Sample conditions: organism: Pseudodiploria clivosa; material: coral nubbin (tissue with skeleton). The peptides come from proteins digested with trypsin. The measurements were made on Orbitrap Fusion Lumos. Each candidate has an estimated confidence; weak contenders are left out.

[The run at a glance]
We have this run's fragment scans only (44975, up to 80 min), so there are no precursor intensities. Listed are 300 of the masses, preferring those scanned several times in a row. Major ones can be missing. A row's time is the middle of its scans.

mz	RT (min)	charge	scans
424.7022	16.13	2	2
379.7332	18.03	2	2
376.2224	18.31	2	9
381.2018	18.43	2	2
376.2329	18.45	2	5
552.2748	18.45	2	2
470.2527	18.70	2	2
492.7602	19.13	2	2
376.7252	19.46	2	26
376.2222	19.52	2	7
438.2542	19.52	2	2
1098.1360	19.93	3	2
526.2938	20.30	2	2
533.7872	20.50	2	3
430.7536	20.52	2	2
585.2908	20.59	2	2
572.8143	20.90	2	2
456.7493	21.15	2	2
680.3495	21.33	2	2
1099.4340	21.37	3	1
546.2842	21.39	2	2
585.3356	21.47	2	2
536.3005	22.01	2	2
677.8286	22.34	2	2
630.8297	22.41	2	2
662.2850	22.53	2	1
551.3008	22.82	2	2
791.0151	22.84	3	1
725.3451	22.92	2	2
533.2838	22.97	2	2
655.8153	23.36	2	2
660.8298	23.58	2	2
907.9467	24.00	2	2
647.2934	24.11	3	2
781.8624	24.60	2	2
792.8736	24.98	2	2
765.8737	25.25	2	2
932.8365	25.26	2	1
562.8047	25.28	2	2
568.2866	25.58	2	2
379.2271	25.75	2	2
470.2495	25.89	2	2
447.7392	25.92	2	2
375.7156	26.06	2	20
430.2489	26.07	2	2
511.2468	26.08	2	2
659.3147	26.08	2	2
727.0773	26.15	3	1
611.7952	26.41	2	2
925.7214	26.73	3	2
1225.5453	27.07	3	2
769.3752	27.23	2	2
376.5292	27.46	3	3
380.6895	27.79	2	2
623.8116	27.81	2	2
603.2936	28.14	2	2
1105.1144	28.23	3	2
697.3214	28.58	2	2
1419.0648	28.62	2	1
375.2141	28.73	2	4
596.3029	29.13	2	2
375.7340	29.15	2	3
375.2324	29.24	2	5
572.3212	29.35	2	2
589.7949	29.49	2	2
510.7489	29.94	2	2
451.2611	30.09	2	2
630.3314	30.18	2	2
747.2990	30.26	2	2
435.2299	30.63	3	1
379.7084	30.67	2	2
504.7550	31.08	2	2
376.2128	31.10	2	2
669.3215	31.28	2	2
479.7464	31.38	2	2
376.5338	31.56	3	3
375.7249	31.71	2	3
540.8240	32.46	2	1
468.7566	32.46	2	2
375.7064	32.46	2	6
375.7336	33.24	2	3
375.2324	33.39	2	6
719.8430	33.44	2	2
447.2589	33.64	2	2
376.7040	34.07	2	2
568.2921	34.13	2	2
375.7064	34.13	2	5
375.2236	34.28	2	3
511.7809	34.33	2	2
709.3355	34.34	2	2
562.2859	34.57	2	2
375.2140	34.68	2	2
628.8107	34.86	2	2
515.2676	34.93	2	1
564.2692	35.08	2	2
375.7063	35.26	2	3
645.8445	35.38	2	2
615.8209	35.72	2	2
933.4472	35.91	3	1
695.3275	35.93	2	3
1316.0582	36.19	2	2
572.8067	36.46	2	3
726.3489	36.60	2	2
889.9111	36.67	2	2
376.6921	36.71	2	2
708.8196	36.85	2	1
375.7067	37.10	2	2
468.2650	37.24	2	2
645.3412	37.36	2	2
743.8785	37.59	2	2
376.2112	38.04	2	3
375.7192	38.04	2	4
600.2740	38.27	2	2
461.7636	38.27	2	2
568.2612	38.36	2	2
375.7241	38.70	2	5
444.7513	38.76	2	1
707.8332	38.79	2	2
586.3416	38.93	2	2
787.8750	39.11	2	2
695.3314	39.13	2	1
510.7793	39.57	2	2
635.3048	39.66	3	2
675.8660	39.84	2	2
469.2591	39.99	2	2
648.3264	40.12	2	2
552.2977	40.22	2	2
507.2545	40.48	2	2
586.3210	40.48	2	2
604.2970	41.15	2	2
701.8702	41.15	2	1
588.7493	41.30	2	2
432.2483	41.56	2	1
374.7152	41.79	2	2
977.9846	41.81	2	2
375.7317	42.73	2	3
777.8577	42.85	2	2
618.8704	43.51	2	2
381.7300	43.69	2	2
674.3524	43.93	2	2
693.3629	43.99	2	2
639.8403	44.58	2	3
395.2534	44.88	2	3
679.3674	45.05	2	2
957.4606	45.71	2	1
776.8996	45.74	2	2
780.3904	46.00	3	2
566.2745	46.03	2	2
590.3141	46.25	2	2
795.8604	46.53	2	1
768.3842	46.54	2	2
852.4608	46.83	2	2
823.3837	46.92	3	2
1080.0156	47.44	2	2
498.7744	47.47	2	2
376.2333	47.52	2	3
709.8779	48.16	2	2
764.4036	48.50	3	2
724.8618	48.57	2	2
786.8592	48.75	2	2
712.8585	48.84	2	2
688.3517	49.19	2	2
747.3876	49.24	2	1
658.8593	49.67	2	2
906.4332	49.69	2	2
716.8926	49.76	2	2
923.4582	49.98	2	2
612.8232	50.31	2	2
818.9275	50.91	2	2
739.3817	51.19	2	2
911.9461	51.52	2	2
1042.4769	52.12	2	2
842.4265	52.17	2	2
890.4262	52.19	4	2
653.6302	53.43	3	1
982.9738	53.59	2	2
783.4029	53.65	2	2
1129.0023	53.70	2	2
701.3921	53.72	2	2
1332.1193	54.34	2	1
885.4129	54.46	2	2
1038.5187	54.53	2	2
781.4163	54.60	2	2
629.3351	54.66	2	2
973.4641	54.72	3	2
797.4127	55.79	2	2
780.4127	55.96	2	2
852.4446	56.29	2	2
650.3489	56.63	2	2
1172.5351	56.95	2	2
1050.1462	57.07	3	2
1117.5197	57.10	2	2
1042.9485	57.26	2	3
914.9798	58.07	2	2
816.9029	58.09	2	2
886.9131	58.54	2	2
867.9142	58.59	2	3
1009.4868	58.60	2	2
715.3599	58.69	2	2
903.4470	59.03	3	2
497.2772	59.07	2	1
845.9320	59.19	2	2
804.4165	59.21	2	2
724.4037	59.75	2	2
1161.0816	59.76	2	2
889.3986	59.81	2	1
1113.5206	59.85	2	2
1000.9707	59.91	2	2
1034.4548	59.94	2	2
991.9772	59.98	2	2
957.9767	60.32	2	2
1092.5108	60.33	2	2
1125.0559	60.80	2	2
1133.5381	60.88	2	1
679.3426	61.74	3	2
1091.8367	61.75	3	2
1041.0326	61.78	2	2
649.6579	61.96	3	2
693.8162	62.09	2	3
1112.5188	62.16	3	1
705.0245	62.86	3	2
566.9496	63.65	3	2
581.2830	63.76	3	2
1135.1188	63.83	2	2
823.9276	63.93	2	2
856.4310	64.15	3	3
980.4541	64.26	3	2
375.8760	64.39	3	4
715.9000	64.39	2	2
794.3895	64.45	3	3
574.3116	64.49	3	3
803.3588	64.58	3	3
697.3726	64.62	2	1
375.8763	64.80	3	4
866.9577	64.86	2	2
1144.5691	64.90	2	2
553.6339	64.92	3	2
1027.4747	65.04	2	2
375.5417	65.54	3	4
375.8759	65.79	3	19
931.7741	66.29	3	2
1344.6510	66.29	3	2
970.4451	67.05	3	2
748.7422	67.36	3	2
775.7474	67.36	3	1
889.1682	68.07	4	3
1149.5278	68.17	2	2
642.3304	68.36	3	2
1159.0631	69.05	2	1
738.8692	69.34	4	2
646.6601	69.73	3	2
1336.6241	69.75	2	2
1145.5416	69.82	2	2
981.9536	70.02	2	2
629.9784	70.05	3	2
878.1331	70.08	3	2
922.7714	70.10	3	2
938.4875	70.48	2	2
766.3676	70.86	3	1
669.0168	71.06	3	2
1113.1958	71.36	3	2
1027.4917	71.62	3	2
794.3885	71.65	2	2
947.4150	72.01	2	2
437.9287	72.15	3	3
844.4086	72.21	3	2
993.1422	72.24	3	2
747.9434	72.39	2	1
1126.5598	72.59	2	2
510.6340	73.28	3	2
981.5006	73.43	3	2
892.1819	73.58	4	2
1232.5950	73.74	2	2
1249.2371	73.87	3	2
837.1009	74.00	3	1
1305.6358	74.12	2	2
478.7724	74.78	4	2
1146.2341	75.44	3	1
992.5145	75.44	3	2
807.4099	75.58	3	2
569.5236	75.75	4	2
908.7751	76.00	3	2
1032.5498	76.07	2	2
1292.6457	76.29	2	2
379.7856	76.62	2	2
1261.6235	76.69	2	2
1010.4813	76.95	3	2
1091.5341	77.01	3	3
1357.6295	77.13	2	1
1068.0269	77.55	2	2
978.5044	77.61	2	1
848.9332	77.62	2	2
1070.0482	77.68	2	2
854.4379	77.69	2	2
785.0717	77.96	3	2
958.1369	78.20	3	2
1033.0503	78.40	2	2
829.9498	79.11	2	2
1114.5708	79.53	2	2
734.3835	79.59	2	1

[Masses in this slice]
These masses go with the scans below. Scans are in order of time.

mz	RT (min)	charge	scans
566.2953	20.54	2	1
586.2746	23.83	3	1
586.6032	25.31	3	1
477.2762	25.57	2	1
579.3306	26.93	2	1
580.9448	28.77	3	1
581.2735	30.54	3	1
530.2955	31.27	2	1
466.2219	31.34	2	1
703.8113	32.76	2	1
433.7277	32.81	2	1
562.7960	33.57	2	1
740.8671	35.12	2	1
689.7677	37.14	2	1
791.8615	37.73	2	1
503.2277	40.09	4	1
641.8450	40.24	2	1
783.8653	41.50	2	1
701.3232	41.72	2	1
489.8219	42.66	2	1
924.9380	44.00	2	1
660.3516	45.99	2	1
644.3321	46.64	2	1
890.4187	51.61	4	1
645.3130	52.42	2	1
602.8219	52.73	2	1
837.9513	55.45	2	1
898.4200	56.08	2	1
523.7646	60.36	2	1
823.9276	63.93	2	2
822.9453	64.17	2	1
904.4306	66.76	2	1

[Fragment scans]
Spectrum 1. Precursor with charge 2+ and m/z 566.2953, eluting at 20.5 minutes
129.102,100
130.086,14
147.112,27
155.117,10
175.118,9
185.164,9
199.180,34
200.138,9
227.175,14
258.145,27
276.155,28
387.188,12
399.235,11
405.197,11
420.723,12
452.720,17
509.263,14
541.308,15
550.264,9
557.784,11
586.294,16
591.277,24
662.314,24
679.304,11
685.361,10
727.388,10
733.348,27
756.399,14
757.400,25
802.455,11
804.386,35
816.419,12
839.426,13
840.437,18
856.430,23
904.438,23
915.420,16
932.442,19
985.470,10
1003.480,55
Annotation: y1-H2O 129.102, y1-NH3 130.086, y1 147.112, b2 200.138, y2-H2O 258.145, y2 276.155, y3-H2O 387.188, b4 399.235, y3 405.197, b6 541.308, precursor-NH3++ 557.784, y4 591.277, y5 662.314, b7 727.388, y6 733.348, y7 804.386, b8 856.430, y8-NH3 915.420, y8 932.442, b9 985.470, y9 1003.480
Ranking: {"KAQAAAWEEK": 0.99}

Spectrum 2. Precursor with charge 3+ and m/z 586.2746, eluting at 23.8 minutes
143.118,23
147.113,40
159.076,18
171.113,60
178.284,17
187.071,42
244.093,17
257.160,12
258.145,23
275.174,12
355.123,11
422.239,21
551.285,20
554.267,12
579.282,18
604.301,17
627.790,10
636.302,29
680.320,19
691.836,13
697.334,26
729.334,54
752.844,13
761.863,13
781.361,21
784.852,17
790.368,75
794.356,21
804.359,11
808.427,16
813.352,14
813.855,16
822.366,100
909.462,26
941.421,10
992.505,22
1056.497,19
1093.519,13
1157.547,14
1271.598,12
Annotation: a2 143.118, y1 147.113, internal GE-CO 159.076, b2 171.113, internal GE 187.071, internal EN 244.093, y2-H2O 257.160, y2-NH3 258.145, y2 275.174, y3 422.239, y4 551.285, y9++ 579.282, y10-CH4SO++ 604.301, y10-NH3++ 627.790, y10++ 636.302, y5 680.320, y12-CH4SO++ 697.334, y12++ 729.334, y13-H2O++ 784.852, y14-CH4SO++ 790.368, y6 808.427, y14-H2O++ 813.352, y14-NH3++ 813.855, y14++ 822.366, y7 909.462, y8-CH4SO 992.505, y8 1056.497, y9 1157.547, y10 1271.598
Ranking: {"LGEGENTM(ox)TKEEFQK": 0.99}

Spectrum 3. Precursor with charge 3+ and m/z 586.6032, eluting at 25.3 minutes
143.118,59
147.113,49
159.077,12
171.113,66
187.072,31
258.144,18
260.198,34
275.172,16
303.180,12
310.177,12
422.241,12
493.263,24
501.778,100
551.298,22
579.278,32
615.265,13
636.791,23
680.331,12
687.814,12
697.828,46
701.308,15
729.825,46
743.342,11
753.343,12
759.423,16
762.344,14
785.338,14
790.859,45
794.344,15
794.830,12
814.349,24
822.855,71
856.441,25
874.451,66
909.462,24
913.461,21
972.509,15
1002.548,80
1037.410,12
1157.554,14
Against scan 2, the neutral mass is about 0.99 Da heavier. Recurring here: scan 2's b2, y1, y2, y3, y5, y7, y9 and y9++. Moved by the same mass, divided by the ion's charge: scan 2's y10++ to 636.791, y12++ to 729.825, y14++ to 822.855.
Annotation: a2 143.118, y1 147.113, internal GE-CO 159.077, b2 171.113, internal GE 187.072, y2-NH3 258.144, y2 275.172, y3 422.241, y9++ 579.278, y10++ 636.791, y5 680.331, y12-CH4SO++ 697.828, y11++ 701.308, y12++ 729.825, y13-CH4SO++ 762.344, y13-H2O++ 785.338, y14-CH4SO++ 790.859, y13++ 794.344, y14-NH3++ 814.349, y14++ 822.855, y7 909.462, y9 1157.554
Ranking: {"LGEGEN(deam)TM(ox)TKEEFQK": 0.99}

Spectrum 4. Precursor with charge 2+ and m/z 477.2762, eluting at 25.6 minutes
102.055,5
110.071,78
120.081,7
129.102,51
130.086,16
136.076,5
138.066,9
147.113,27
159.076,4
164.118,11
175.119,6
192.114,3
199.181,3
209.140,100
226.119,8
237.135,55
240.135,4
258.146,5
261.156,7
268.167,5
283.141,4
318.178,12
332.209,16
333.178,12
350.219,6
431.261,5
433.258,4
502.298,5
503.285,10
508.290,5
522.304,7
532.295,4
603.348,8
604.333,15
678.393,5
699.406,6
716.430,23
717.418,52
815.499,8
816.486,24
Annotation: imm(E) 102.055, imm(H) 110.071, y1-H2O 129.102, y1-NH3 130.086, y1 147.113, internal TG 159.076, a2 209.140, b2 237.135, y2-H2O 258.146, b3-H2O 332.209, y3 333.178, b3 350.219, b4-H2O 433.258, y5 503.285, b5 508.290, y6 604.333, b7 678.393, y7-H2O 699.406, y7 717.418, y8 816.486
Ranking: {"HVLTGLGEK": 0.99}

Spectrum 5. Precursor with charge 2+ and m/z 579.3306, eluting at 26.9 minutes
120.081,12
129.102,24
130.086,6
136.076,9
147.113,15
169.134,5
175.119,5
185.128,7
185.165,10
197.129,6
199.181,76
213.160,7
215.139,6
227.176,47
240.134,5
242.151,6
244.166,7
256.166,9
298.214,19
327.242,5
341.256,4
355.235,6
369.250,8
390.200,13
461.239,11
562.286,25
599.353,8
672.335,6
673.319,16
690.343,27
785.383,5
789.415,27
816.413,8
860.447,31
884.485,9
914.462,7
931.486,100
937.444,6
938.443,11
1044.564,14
Annotation: nothing assigned
Ranking: unidentified

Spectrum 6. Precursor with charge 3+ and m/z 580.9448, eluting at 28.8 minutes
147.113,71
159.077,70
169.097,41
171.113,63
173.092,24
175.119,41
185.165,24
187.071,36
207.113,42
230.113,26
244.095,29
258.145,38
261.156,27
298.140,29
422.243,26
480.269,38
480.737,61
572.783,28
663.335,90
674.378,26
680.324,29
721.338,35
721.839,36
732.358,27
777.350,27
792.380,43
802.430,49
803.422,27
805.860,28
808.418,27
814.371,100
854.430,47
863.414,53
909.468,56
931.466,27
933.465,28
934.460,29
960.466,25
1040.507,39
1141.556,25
Relative to scan 2, the neutral mass is about 15.99 Da lighter. Shared peaks include scan 2's b2, y1, y3, y5, y6 and y7. Moved by the same mass, divided by the ion's charge: scan 2's y8 to 1040.507, y9 to 1141.556, y12++ to 721.338, y14++ to 814.371.
Annotation: y1 147.113, b2 171.113, internal GEG 244.095, y2-NH3 258.145, y3 422.243, y5 680.324, y12++ 721.338, y12++ isotope 721.839, y13-NH3++ 777.350, y14-NH3++ 805.860, y6 808.418, y14++ 814.371, y7 909.468, y8 1040.507, y9 1141.556
Ranking: {"LGEGENTMTKEEFQK": 0.99}

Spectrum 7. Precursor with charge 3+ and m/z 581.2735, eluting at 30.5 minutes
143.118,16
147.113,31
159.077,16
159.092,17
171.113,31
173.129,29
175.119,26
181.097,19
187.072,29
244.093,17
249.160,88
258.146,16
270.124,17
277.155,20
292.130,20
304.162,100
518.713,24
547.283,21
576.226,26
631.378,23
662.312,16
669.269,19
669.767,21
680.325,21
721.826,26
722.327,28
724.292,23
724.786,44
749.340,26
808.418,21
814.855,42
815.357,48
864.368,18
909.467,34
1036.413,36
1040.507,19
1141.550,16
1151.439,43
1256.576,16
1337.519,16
Compared with scan 6, the neutral mass is about 0.99 Da heavier. Recurring here: scan 6's b2, y1, y5, y6, y7, y8 and y9. Moved by the same mass, divided by the ion's charge: that scan's y12++ to 721.826, y14++ to 814.855.
Annotation: a2 143.118, y1 147.113, b2 171.113, internal GEG 244.093, y2-NH3 258.146, y5-H2O 662.312, y5 680.325, y12++ 721.826, y12++ isotope 722.327, y6 808.418, y14++ 814.855, y14++ isotope 815.357, y7 909.467, y8 1040.507, y9 1141.550, y10 1256.576
Ranking: {"LGEGEN(deam)TMTKEEFQK": 0.98}

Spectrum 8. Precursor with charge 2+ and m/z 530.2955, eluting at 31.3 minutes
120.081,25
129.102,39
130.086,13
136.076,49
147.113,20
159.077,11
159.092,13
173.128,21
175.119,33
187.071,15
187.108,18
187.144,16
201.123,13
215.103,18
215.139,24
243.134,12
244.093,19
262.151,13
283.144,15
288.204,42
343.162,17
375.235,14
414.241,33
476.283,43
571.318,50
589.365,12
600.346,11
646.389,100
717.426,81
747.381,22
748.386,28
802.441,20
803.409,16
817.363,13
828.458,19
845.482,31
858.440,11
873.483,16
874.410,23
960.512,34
Annotation: internal LS-CO 173.128, y1 175.119, a2 187.108, internal LT-CO 187.144, internal LS 201.123, b2 215.103, internal LT 215.139, internal DQ 244.093, y2 262.151, b3 343.162, y3 375.235, y8-H2O++ 414.241, y4 476.283, y5 589.365, y6 646.389, y7 717.426, y8-NH3 828.458, y8 845.482, y9 960.512
Ranking: {"VDQAGLTLSR": 0.99}

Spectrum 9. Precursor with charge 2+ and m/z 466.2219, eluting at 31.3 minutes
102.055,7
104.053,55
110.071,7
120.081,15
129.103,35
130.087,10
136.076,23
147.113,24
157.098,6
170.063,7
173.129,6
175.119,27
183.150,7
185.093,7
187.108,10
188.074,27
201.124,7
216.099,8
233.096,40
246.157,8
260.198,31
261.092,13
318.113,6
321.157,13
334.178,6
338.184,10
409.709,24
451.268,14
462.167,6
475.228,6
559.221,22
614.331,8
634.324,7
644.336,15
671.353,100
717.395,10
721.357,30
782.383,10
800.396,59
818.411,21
Annotation: imm(E) 102.055, imm(M) 104.053, imm(Y) 136.076, y1 175.119, a2 233.096, b2 261.092, b3 318.113, y2-NH3 321.157, internal GYL 334.178, y2 338.184, y3 451.268, y4 614.331, y5 671.353, y6-H2O 782.383, y6 800.396
Ranking: {"MEGYLYR": 0.99}

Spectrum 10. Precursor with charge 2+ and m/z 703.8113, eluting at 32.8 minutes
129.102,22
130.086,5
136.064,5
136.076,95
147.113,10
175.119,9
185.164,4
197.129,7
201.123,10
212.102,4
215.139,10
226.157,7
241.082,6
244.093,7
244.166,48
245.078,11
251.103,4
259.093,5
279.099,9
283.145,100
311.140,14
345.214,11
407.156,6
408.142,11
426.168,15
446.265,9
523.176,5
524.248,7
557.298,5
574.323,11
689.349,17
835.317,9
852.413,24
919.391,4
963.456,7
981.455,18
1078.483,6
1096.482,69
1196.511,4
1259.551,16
Annotation: y1-H2O 129.102, y1-NH3 130.086, imm(Y) 136.076, y1 147.113, y2-H2O 226.157, internal N(deam)Q 244.093, y2 244.166, internal DE 245.078, internal YD-CO 251.103, internal YD 279.099, a2 283.145, b2 311.140, y3 345.214, internal YN(deam)Q 407.156, internal YDE 408.142, b3 426.168, y4 446.265, y5-NH3 557.298, y5 574.323, y6 689.349, y7 852.413, y8 981.455, y9-H2O 1078.483, y9 1096.482, y10 1259.551
Ranking: {"FYDEYN(deam)QTTPK": 0.98}

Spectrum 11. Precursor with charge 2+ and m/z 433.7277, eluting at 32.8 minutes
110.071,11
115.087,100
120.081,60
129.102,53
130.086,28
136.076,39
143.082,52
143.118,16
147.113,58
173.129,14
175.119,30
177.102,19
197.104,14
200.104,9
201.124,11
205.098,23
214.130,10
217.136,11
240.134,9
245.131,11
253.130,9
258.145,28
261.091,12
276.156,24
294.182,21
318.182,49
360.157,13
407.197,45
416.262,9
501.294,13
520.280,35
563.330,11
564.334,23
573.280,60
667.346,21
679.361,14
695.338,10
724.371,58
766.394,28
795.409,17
Annotation: a2 115.087, imm(F) 120.081, y1-H2O 129.102, y1-NH3 130.086, b2 143.082, y1 147.113, internal GF-CO 177.102, b3 200.104, internal GF 205.098, internal LM-CO 217.136, internal LM 245.131, y2-H2O 258.145, internal ME 261.091, y2 276.156, internal GFL 318.182, y3 407.197, y4 520.280, b6-H2O 573.280, y5 667.346, y6 724.371, y7 795.409
Ranking: {"AAGFLMEK": 0.99}

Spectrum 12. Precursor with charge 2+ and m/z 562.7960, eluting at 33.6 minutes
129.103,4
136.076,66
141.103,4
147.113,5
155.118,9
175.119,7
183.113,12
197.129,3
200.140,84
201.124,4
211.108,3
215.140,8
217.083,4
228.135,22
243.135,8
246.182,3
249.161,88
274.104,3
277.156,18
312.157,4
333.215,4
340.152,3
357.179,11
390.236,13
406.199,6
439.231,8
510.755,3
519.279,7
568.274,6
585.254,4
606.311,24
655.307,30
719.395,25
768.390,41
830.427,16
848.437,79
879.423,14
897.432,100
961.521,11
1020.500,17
Annotation: nothing assigned
Ranking: unassigned

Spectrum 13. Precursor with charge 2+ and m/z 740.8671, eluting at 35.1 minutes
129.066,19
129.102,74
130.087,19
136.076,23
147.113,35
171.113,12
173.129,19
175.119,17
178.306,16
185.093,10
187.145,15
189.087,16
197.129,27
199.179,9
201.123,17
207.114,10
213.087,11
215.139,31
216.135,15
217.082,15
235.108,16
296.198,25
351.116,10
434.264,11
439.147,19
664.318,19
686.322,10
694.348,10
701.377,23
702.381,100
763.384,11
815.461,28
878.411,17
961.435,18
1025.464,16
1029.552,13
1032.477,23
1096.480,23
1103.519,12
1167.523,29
Annotation: y1-H2O 129.102, y1-NH3 130.087, y1 147.113, a2 187.145, b2-H2O 197.129, b2 215.139, b3-H2O 296.198, y4 434.264, y6 664.318, y7 763.384, y8 878.411, y10 1096.480, y11-CH4SO 1103.519, y11 1167.523
Ranking: {"LTVAAM(ox)N(deam)VN(deam)DSVTK": 0.99}

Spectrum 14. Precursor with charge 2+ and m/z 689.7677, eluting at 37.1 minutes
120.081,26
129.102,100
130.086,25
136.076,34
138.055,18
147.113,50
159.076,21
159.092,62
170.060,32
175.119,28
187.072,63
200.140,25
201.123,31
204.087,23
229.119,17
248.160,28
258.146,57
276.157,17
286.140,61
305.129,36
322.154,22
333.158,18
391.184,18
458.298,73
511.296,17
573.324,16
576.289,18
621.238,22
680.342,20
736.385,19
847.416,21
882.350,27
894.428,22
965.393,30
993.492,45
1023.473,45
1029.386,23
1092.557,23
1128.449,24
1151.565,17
Annotation: imm(F) 120.081, y1-H2O 129.102, y1-NH3 130.086, imm(Y) 136.076, y1 147.113, imm(W) 159.092, y2-H2O 258.146, y2 276.157, a2 322.154, y3 391.184, y5 621.238, y7 882.350, y8-CH4SO 965.393, y8 1029.386, y9-CH4SO 1128.449
Ranking: {"WYM(ox)NFDDDEK": 0.99}

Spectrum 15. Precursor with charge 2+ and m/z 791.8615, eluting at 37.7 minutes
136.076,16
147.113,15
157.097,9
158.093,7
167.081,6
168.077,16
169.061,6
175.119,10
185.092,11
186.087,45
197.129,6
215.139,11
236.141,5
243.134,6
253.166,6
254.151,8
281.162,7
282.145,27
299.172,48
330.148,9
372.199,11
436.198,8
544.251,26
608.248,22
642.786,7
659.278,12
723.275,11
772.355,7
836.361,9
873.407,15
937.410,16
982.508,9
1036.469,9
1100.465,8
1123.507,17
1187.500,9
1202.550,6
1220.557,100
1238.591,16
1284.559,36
Annotation: imm(Y) 136.076, internal PS-CO 157.097, a2 158.093, internal PS-H2O 167.081, b2-H2O 168.077, b2-NH3 169.061, y1 175.119, internal PS 185.092, b2 186.087, internal TL-H2O 197.129, internal TL 215.139, b3-H2O 281.162, b3-NH3 282.145, b3 299.172, y3-CH4SO 372.199, y3 436.198, y5-CH4SO 544.251, y5 608.248, y11++ 642.786, y6-CH4SO 659.278, y6 723.275, y7 836.361, y8-CH4SO 873.407, y8 937.410, y9-CH4SO 1036.469, y9 1100.465, y10-CH4SO 1123.507, y10 1187.500, y11-CH4SO 1220.557, y11 1284.559
Ranking: {"QGIPSYTLDGDNM(ox)R": 0.99}

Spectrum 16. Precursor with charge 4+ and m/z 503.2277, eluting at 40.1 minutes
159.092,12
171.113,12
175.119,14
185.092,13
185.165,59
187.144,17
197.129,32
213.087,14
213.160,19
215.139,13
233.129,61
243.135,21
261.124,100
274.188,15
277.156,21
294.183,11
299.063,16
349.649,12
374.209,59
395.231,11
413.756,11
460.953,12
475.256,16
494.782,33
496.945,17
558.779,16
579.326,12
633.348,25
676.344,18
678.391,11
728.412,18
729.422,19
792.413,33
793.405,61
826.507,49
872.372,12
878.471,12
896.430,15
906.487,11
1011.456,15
Annotation: b2 171.113, y2-NH3 277.156, y2 294.183, y3 395.231, y6 676.344, y8 896.430
Ranking: {"GIPDGYEHMNGYGSHTFK": 0.90}

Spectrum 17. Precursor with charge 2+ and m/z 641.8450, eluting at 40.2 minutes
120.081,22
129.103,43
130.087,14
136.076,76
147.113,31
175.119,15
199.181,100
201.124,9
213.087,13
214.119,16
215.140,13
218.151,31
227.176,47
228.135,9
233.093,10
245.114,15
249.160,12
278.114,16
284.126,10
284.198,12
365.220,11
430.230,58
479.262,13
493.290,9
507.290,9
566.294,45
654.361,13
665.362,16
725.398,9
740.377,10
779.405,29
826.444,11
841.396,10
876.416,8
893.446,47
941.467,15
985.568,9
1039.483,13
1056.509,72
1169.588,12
Annotation: imm(F) 120.081, y1-H2O 129.103, y1-NH3 130.087, imm(Y) 136.076, y1 147.113, a2 199.181, y2-NH3 201.124, internal NV 214.119, y2 218.151, b2 227.176, internal YN 278.114, y3 365.220, y4 479.262, y5 566.294, y6 665.362, y7 779.405, y8-NH3 876.416, y8 893.446, y9-NH3 1039.483, y9 1056.509, y10 1169.588
Ranking: {"LLYNNVSNFAK": 0.99}

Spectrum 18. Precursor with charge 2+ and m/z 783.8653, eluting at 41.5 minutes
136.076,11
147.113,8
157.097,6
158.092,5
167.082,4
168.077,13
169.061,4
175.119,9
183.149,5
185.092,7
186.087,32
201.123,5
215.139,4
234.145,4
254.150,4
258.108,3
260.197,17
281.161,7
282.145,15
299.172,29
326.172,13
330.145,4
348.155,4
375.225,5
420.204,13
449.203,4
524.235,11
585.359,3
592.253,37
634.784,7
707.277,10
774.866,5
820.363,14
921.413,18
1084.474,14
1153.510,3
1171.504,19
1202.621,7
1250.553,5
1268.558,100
Against scan 15, the neutral mass is about 15.99 Da lighter. Recurring here: that scan's b2, b3 and y1. Shifted by that mass: scan 15's y3 to 420.204, y5 to 592.253, y6 to 707.277, y7 to 820.363, y8 to 921.413.
Annotation: imm(Y) 136.076, internal PS-CO 157.097, a2 158.092, internal PS-H2O 167.082, b2-H2O 168.077, b2-NH3 169.061, y1 175.119, internal PS 185.092, b2 186.087, internal TL 215.139, b3-H2O 281.161, b3-NH3 282.145, b3 299.172, internal PSY-H2O 330.145, internal PSY 348.155, y3 420.204, internal PSYT 449.203, y5 592.253, y11++ 634.784, y6 707.277, precursor-H2O++ 774.866, y7 820.363, y8 921.413, y9 1084.474, y10 1171.504, y11-H2O 1250.553, y11 1268.558
Ranking: {"QGIPSYTLDGDNMR": 0.99}

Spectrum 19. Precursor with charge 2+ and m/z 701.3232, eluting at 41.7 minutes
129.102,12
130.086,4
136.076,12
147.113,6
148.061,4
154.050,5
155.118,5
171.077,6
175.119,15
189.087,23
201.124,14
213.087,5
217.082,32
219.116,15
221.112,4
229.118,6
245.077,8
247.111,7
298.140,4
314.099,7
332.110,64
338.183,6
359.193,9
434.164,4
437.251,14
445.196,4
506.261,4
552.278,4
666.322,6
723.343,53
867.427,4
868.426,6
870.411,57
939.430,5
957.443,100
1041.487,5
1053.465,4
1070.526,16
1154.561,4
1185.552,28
Annotation: imm(Y) 136.076, y1 175.119, a2 189.087, internal LS 201.124, b2 217.082, internal DL 229.118, internal ED 245.077, b3-H2O 314.099, b3 332.110, y2 338.183, internal FGND 434.164, y3 437.251, b4 445.196, y4 552.278, y5 666.322, y6 723.343, y7 870.411, y8-H2O 939.430, y8 957.443, y9 1070.526, y10 1185.552
Ranking: {"SEDLSFGNDVYR": 0.90}

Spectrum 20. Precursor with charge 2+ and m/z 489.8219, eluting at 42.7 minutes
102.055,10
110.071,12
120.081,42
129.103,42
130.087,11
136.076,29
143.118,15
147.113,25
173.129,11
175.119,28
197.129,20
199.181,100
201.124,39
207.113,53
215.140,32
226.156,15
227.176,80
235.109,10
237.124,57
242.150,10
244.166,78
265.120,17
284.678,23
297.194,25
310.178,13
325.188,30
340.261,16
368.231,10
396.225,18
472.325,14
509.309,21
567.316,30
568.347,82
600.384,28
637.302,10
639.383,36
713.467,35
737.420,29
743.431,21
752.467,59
Annotation: y1-H2O 129.103, y1-NH3 130.087, y1 147.113, a2 199.181, y2-H2O 226.156, b2 227.176, y2 244.166, y6++ 284.678, internal PGGI 325.188, b3 340.261, y6 568.347, y7 639.383, y8 752.467
Ranking: {"LLLAPGGIPK": 0.99}

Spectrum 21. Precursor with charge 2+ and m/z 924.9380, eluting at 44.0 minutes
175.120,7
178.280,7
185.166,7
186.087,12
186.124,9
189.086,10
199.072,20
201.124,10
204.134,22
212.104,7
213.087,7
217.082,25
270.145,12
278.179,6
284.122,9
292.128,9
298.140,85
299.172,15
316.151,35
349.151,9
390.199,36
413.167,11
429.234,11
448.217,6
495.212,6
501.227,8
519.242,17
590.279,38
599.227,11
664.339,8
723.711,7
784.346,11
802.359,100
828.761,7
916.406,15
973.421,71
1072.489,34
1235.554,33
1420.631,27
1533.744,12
Annotation: nothing assigned
Ranking: not identified

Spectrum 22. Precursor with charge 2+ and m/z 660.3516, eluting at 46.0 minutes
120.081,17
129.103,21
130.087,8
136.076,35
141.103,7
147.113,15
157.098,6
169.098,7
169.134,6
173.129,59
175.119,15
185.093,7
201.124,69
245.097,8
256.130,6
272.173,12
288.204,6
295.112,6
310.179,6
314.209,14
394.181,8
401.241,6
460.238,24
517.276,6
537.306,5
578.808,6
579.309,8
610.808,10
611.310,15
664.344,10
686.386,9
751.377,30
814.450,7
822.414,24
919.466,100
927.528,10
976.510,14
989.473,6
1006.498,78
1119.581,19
Annotation: imm(F) 120.081, internal PA-CO 141.103, internal SP-CO 157.098, internal PA 169.098, a2 173.129, y1 175.119, internal SP 185.093, b2 201.124, internal SPA 256.130, b3 314.209, b4 401.241, y8++ 460.238, y4 517.276, y5 664.344, y6 751.377, y7 822.414, y8 919.466, y9-NH3 989.473, y9 1006.498, y10 1119.581
Ranking: {"SLISPASFENVR": 0.99}

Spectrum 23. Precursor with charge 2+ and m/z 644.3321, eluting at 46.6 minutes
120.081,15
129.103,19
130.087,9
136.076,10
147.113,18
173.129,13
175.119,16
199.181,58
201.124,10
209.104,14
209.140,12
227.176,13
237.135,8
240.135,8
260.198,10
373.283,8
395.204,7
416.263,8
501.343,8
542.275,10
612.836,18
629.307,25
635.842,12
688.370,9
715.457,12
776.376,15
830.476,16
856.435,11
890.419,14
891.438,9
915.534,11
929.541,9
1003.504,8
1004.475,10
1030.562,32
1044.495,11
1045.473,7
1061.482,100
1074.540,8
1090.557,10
Annotation: imm(F) 120.081, imm(Y) 136.076, y1 175.119, a2 199.181, b2 227.176, y3 395.204, y4 542.275, y5 629.307, y6 776.376, y7 890.419, y9 1061.482
Ranking: {"LIGNNFSFGYR": 0.99}

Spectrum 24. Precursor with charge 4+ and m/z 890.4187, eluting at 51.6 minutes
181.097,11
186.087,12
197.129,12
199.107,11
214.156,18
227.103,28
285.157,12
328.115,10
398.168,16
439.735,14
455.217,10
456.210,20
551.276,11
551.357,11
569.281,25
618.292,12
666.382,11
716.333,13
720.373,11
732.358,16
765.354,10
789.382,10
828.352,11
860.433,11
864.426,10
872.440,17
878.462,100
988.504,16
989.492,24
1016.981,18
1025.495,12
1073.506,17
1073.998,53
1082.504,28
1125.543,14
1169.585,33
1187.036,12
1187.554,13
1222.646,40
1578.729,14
Annotation: nothing assigned
Ranking: unassigned

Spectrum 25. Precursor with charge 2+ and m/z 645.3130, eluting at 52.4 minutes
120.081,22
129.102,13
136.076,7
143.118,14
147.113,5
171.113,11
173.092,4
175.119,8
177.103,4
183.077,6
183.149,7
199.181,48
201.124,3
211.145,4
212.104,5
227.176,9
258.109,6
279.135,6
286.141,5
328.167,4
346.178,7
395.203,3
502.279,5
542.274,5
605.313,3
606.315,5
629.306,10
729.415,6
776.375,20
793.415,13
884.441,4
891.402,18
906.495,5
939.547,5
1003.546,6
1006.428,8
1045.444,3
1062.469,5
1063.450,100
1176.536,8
Relative to scan 23, the neutral mass is about 1.96 Da heavier. The peaks in common include scan 23's b2, y1, y3, y4, y5 and y6. Moved by the same mass: scan 23's y9 to 1063.450.
Annotation: imm(F) 120.081, imm(Y) 136.076, internal IG-CO 143.118, internal IG 171.113, y1 175.119, a2 199.181, b2 227.176, internal IGN(deam) 286.141, y3 395.203, y4 542.274, y5 629.306, y6 776.375, y7 891.402, y8 1006.428, y9-H2O 1045.444, y9 1063.450, y10 1176.536
Ranking: {"LIGN(deam)N(deam)FSFGYR": 0.99}

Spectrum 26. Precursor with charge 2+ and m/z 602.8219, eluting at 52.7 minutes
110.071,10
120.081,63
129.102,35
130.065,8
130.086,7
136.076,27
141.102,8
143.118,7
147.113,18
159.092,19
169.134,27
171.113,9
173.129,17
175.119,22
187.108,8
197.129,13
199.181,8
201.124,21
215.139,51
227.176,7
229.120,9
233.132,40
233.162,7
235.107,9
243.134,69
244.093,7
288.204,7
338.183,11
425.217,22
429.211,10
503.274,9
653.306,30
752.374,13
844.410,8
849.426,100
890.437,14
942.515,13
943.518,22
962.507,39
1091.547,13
Annotation: imm(Y) 136.076, imm(W) 159.092, internal PV-CO 169.134, y1 175.119, internal PV 197.129, a2 215.139, b2 243.134, y2 338.183, y6++ 425.217, y4 653.306, y5 752.374, y6 849.426, y7 962.507, y8 1091.547
Ranking: {"IELPVWEYR": 0.99}

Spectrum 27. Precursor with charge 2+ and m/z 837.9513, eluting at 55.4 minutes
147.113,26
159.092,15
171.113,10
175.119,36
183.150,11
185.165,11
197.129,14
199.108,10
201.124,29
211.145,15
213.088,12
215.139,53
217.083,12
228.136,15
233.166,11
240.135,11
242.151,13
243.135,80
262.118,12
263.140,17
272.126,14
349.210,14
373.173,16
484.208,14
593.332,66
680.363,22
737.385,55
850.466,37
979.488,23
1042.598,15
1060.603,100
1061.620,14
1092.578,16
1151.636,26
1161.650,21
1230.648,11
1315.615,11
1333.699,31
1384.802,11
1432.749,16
Annotation: y1 147.113, internal LG 171.113, internal PL-CO 183.150, internal TP 199.108, internal PL 211.145, a2 215.139, internal DT 217.083, b2 243.135, internal VGD 272.126, y3 349.210, internal VGDT 373.173, y5 593.332, y6 680.363, y7 737.385, y8 850.466, y10-H2O 1042.598, y10 1060.603, y11 1161.650, y13 1333.699
Ranking: {"IEVGDTPLLGSPFTTK": 0.99}

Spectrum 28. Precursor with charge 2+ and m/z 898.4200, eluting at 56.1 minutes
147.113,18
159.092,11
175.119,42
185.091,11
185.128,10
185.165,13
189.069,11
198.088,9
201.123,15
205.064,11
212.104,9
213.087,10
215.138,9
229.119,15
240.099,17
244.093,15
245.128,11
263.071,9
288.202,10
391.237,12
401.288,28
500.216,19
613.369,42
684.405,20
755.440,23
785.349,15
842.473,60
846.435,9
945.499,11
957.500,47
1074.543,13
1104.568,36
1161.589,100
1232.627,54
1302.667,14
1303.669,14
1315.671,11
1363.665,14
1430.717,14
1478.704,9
Annotation: y1 175.119, internal PD-CO 185.091, internal LD-CO 201.123, b2 205.064, internal PD 213.087, internal LD 229.119, y2 288.202, y3 401.288, b5-CH4SO 500.216, y5 613.369, y6 684.405, y7 755.440, y8 842.473, y9 957.500, y10 1104.568, y11 1161.589, y12 1232.627, y13 1363.665, y14 1478.704
Ranking: {"GM(ox)LDMAGFDSAAPDIIR": 0.95}

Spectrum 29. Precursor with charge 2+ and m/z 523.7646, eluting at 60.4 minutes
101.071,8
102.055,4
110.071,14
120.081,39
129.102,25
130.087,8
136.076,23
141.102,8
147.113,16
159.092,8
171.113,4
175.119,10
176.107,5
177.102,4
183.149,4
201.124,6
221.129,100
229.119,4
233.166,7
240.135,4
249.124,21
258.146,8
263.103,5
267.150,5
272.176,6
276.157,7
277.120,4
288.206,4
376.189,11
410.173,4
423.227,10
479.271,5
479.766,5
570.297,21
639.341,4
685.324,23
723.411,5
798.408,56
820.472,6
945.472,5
Annotation: imm(E) 102.055, imm(F) 120.081, y1-H2O 129.102, y1-NH3 130.087, y1 147.113, internal LD-CO 201.124, a2 221.129, internal LD 229.119, b2 249.124, y2-H2O 258.146, internal DF 263.103, y2 276.157, internal FE 277.120, internal FLD 376.189, internal DFF 410.173, y3 423.227, y4 570.297, y5 685.324, y6 798.408, y7 945.472
Ranking: {"TFLDFFEK": 0.99}

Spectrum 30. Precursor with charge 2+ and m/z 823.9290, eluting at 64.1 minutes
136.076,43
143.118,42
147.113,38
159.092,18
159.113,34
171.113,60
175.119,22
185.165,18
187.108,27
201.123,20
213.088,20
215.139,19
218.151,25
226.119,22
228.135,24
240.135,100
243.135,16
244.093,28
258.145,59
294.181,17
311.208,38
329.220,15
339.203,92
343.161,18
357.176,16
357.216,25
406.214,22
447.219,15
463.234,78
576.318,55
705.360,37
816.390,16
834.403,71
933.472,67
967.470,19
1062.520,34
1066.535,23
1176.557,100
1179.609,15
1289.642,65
Annotation: y1 147.113, y2-NH3 201.123, y2 218.151, internal AGP 226.119, internal DGA 244.093, y3-NH3 258.145, a4 311.208, b4 339.203, internal IGDG 343.161, y5 447.219, y9 967.470, y10 1066.535, y11 1179.609
Ranking: {"LAGPQ(deam)LVQ(deam)MFIGDGAK": 0.45}

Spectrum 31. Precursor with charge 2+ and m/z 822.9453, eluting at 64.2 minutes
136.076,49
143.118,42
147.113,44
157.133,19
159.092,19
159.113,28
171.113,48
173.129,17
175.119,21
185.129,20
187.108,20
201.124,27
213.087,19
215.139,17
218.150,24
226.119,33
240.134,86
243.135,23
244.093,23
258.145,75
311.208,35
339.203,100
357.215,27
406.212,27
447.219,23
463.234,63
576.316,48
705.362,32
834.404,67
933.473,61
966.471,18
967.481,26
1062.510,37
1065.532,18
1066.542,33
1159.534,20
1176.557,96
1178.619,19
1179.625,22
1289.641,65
Annotation: y1 147.113, a2 157.133, b2 185.129, y2-NH3 201.124, y2 218.150, internal AGP 226.119, internal DGA 244.093, y3-NH3 258.145, a4 311.208, b4 339.203, y5 447.219, y9 966.471, y10 1065.532, y11 1178.619, y11 isotope 1179.625
Ranking: {"LAGPQLVQMFIGDGAK": 0.99}

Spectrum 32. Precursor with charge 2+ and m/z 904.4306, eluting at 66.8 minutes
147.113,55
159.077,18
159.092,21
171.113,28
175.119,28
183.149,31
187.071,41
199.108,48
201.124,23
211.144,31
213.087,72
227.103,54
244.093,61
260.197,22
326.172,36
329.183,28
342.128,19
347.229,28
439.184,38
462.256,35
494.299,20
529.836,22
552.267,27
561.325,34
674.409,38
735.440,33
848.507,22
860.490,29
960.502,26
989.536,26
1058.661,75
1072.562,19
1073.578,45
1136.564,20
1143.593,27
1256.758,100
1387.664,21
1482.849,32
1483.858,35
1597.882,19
Annotation: y1 147.113, a2 159.077, imm(W) 159.092, b2 187.071, b3 244.093, y2 260.197, y3 347.229, y4 462.256, y5 561.325, y6 674.409, y7 860.490, y8 989.536, y9-CH4SO 1072.562, y9 1136.564
Ranking: {"GEGLDEAM(ox)EWLVDSLK": 0.99}

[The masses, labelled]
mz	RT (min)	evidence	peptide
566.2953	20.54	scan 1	KAQAAAWEEK
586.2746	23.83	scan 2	LGEGENTM(ox)TKEEFQK
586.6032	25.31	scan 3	LGEGEN(deam)TM(ox)TKEEFQK
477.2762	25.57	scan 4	HVLTGLGEK
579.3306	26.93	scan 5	unlabelled
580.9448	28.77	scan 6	LGEGENTMTKEEFQK
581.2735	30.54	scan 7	LGEGEN(deam)TMTKEEFQK
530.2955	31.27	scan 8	VDQAGLTLSR
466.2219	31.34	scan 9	MEGYLYR
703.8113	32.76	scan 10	FYDEYN(deam)QTTPK
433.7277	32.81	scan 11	AAGFLMEK
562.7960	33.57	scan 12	unlabelled
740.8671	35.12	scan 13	LTVAAM(ox)N(deam)VN(deam)DSVTK
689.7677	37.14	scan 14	WYM(ox)NFDDDEK
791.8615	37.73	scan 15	QGIPSYTLDGDNM(ox)R
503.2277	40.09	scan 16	GIPDGYEHMNGYGSHTFK
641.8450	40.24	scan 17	LLYNNVSNFAK
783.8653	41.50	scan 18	QGIPSYTLDGDNMR
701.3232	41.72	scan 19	SEDLSFGNDVYR
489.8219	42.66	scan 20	LLLAPGGIPK
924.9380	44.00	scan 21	unlabelled
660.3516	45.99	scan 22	SLISPASFENVR
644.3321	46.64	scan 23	LIGNNFSFGYR
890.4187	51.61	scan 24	unlabelled
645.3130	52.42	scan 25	LIGN(deam)N(deam)FSFGYR
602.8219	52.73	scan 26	IELPVWEYR
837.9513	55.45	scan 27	IEVGDTPLLGSPFTTK
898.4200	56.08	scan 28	GM(ox)LDMAGFDSAAPDIIR
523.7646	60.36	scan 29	TFLDFFEK
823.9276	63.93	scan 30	LAGPQ(deam)LVQ(deam)MFIGDGAK (only a guess)
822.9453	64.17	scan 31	LAGPQLVQMFIGDGAK
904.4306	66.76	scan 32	GEGLDEAM(ox)EWLVDSLK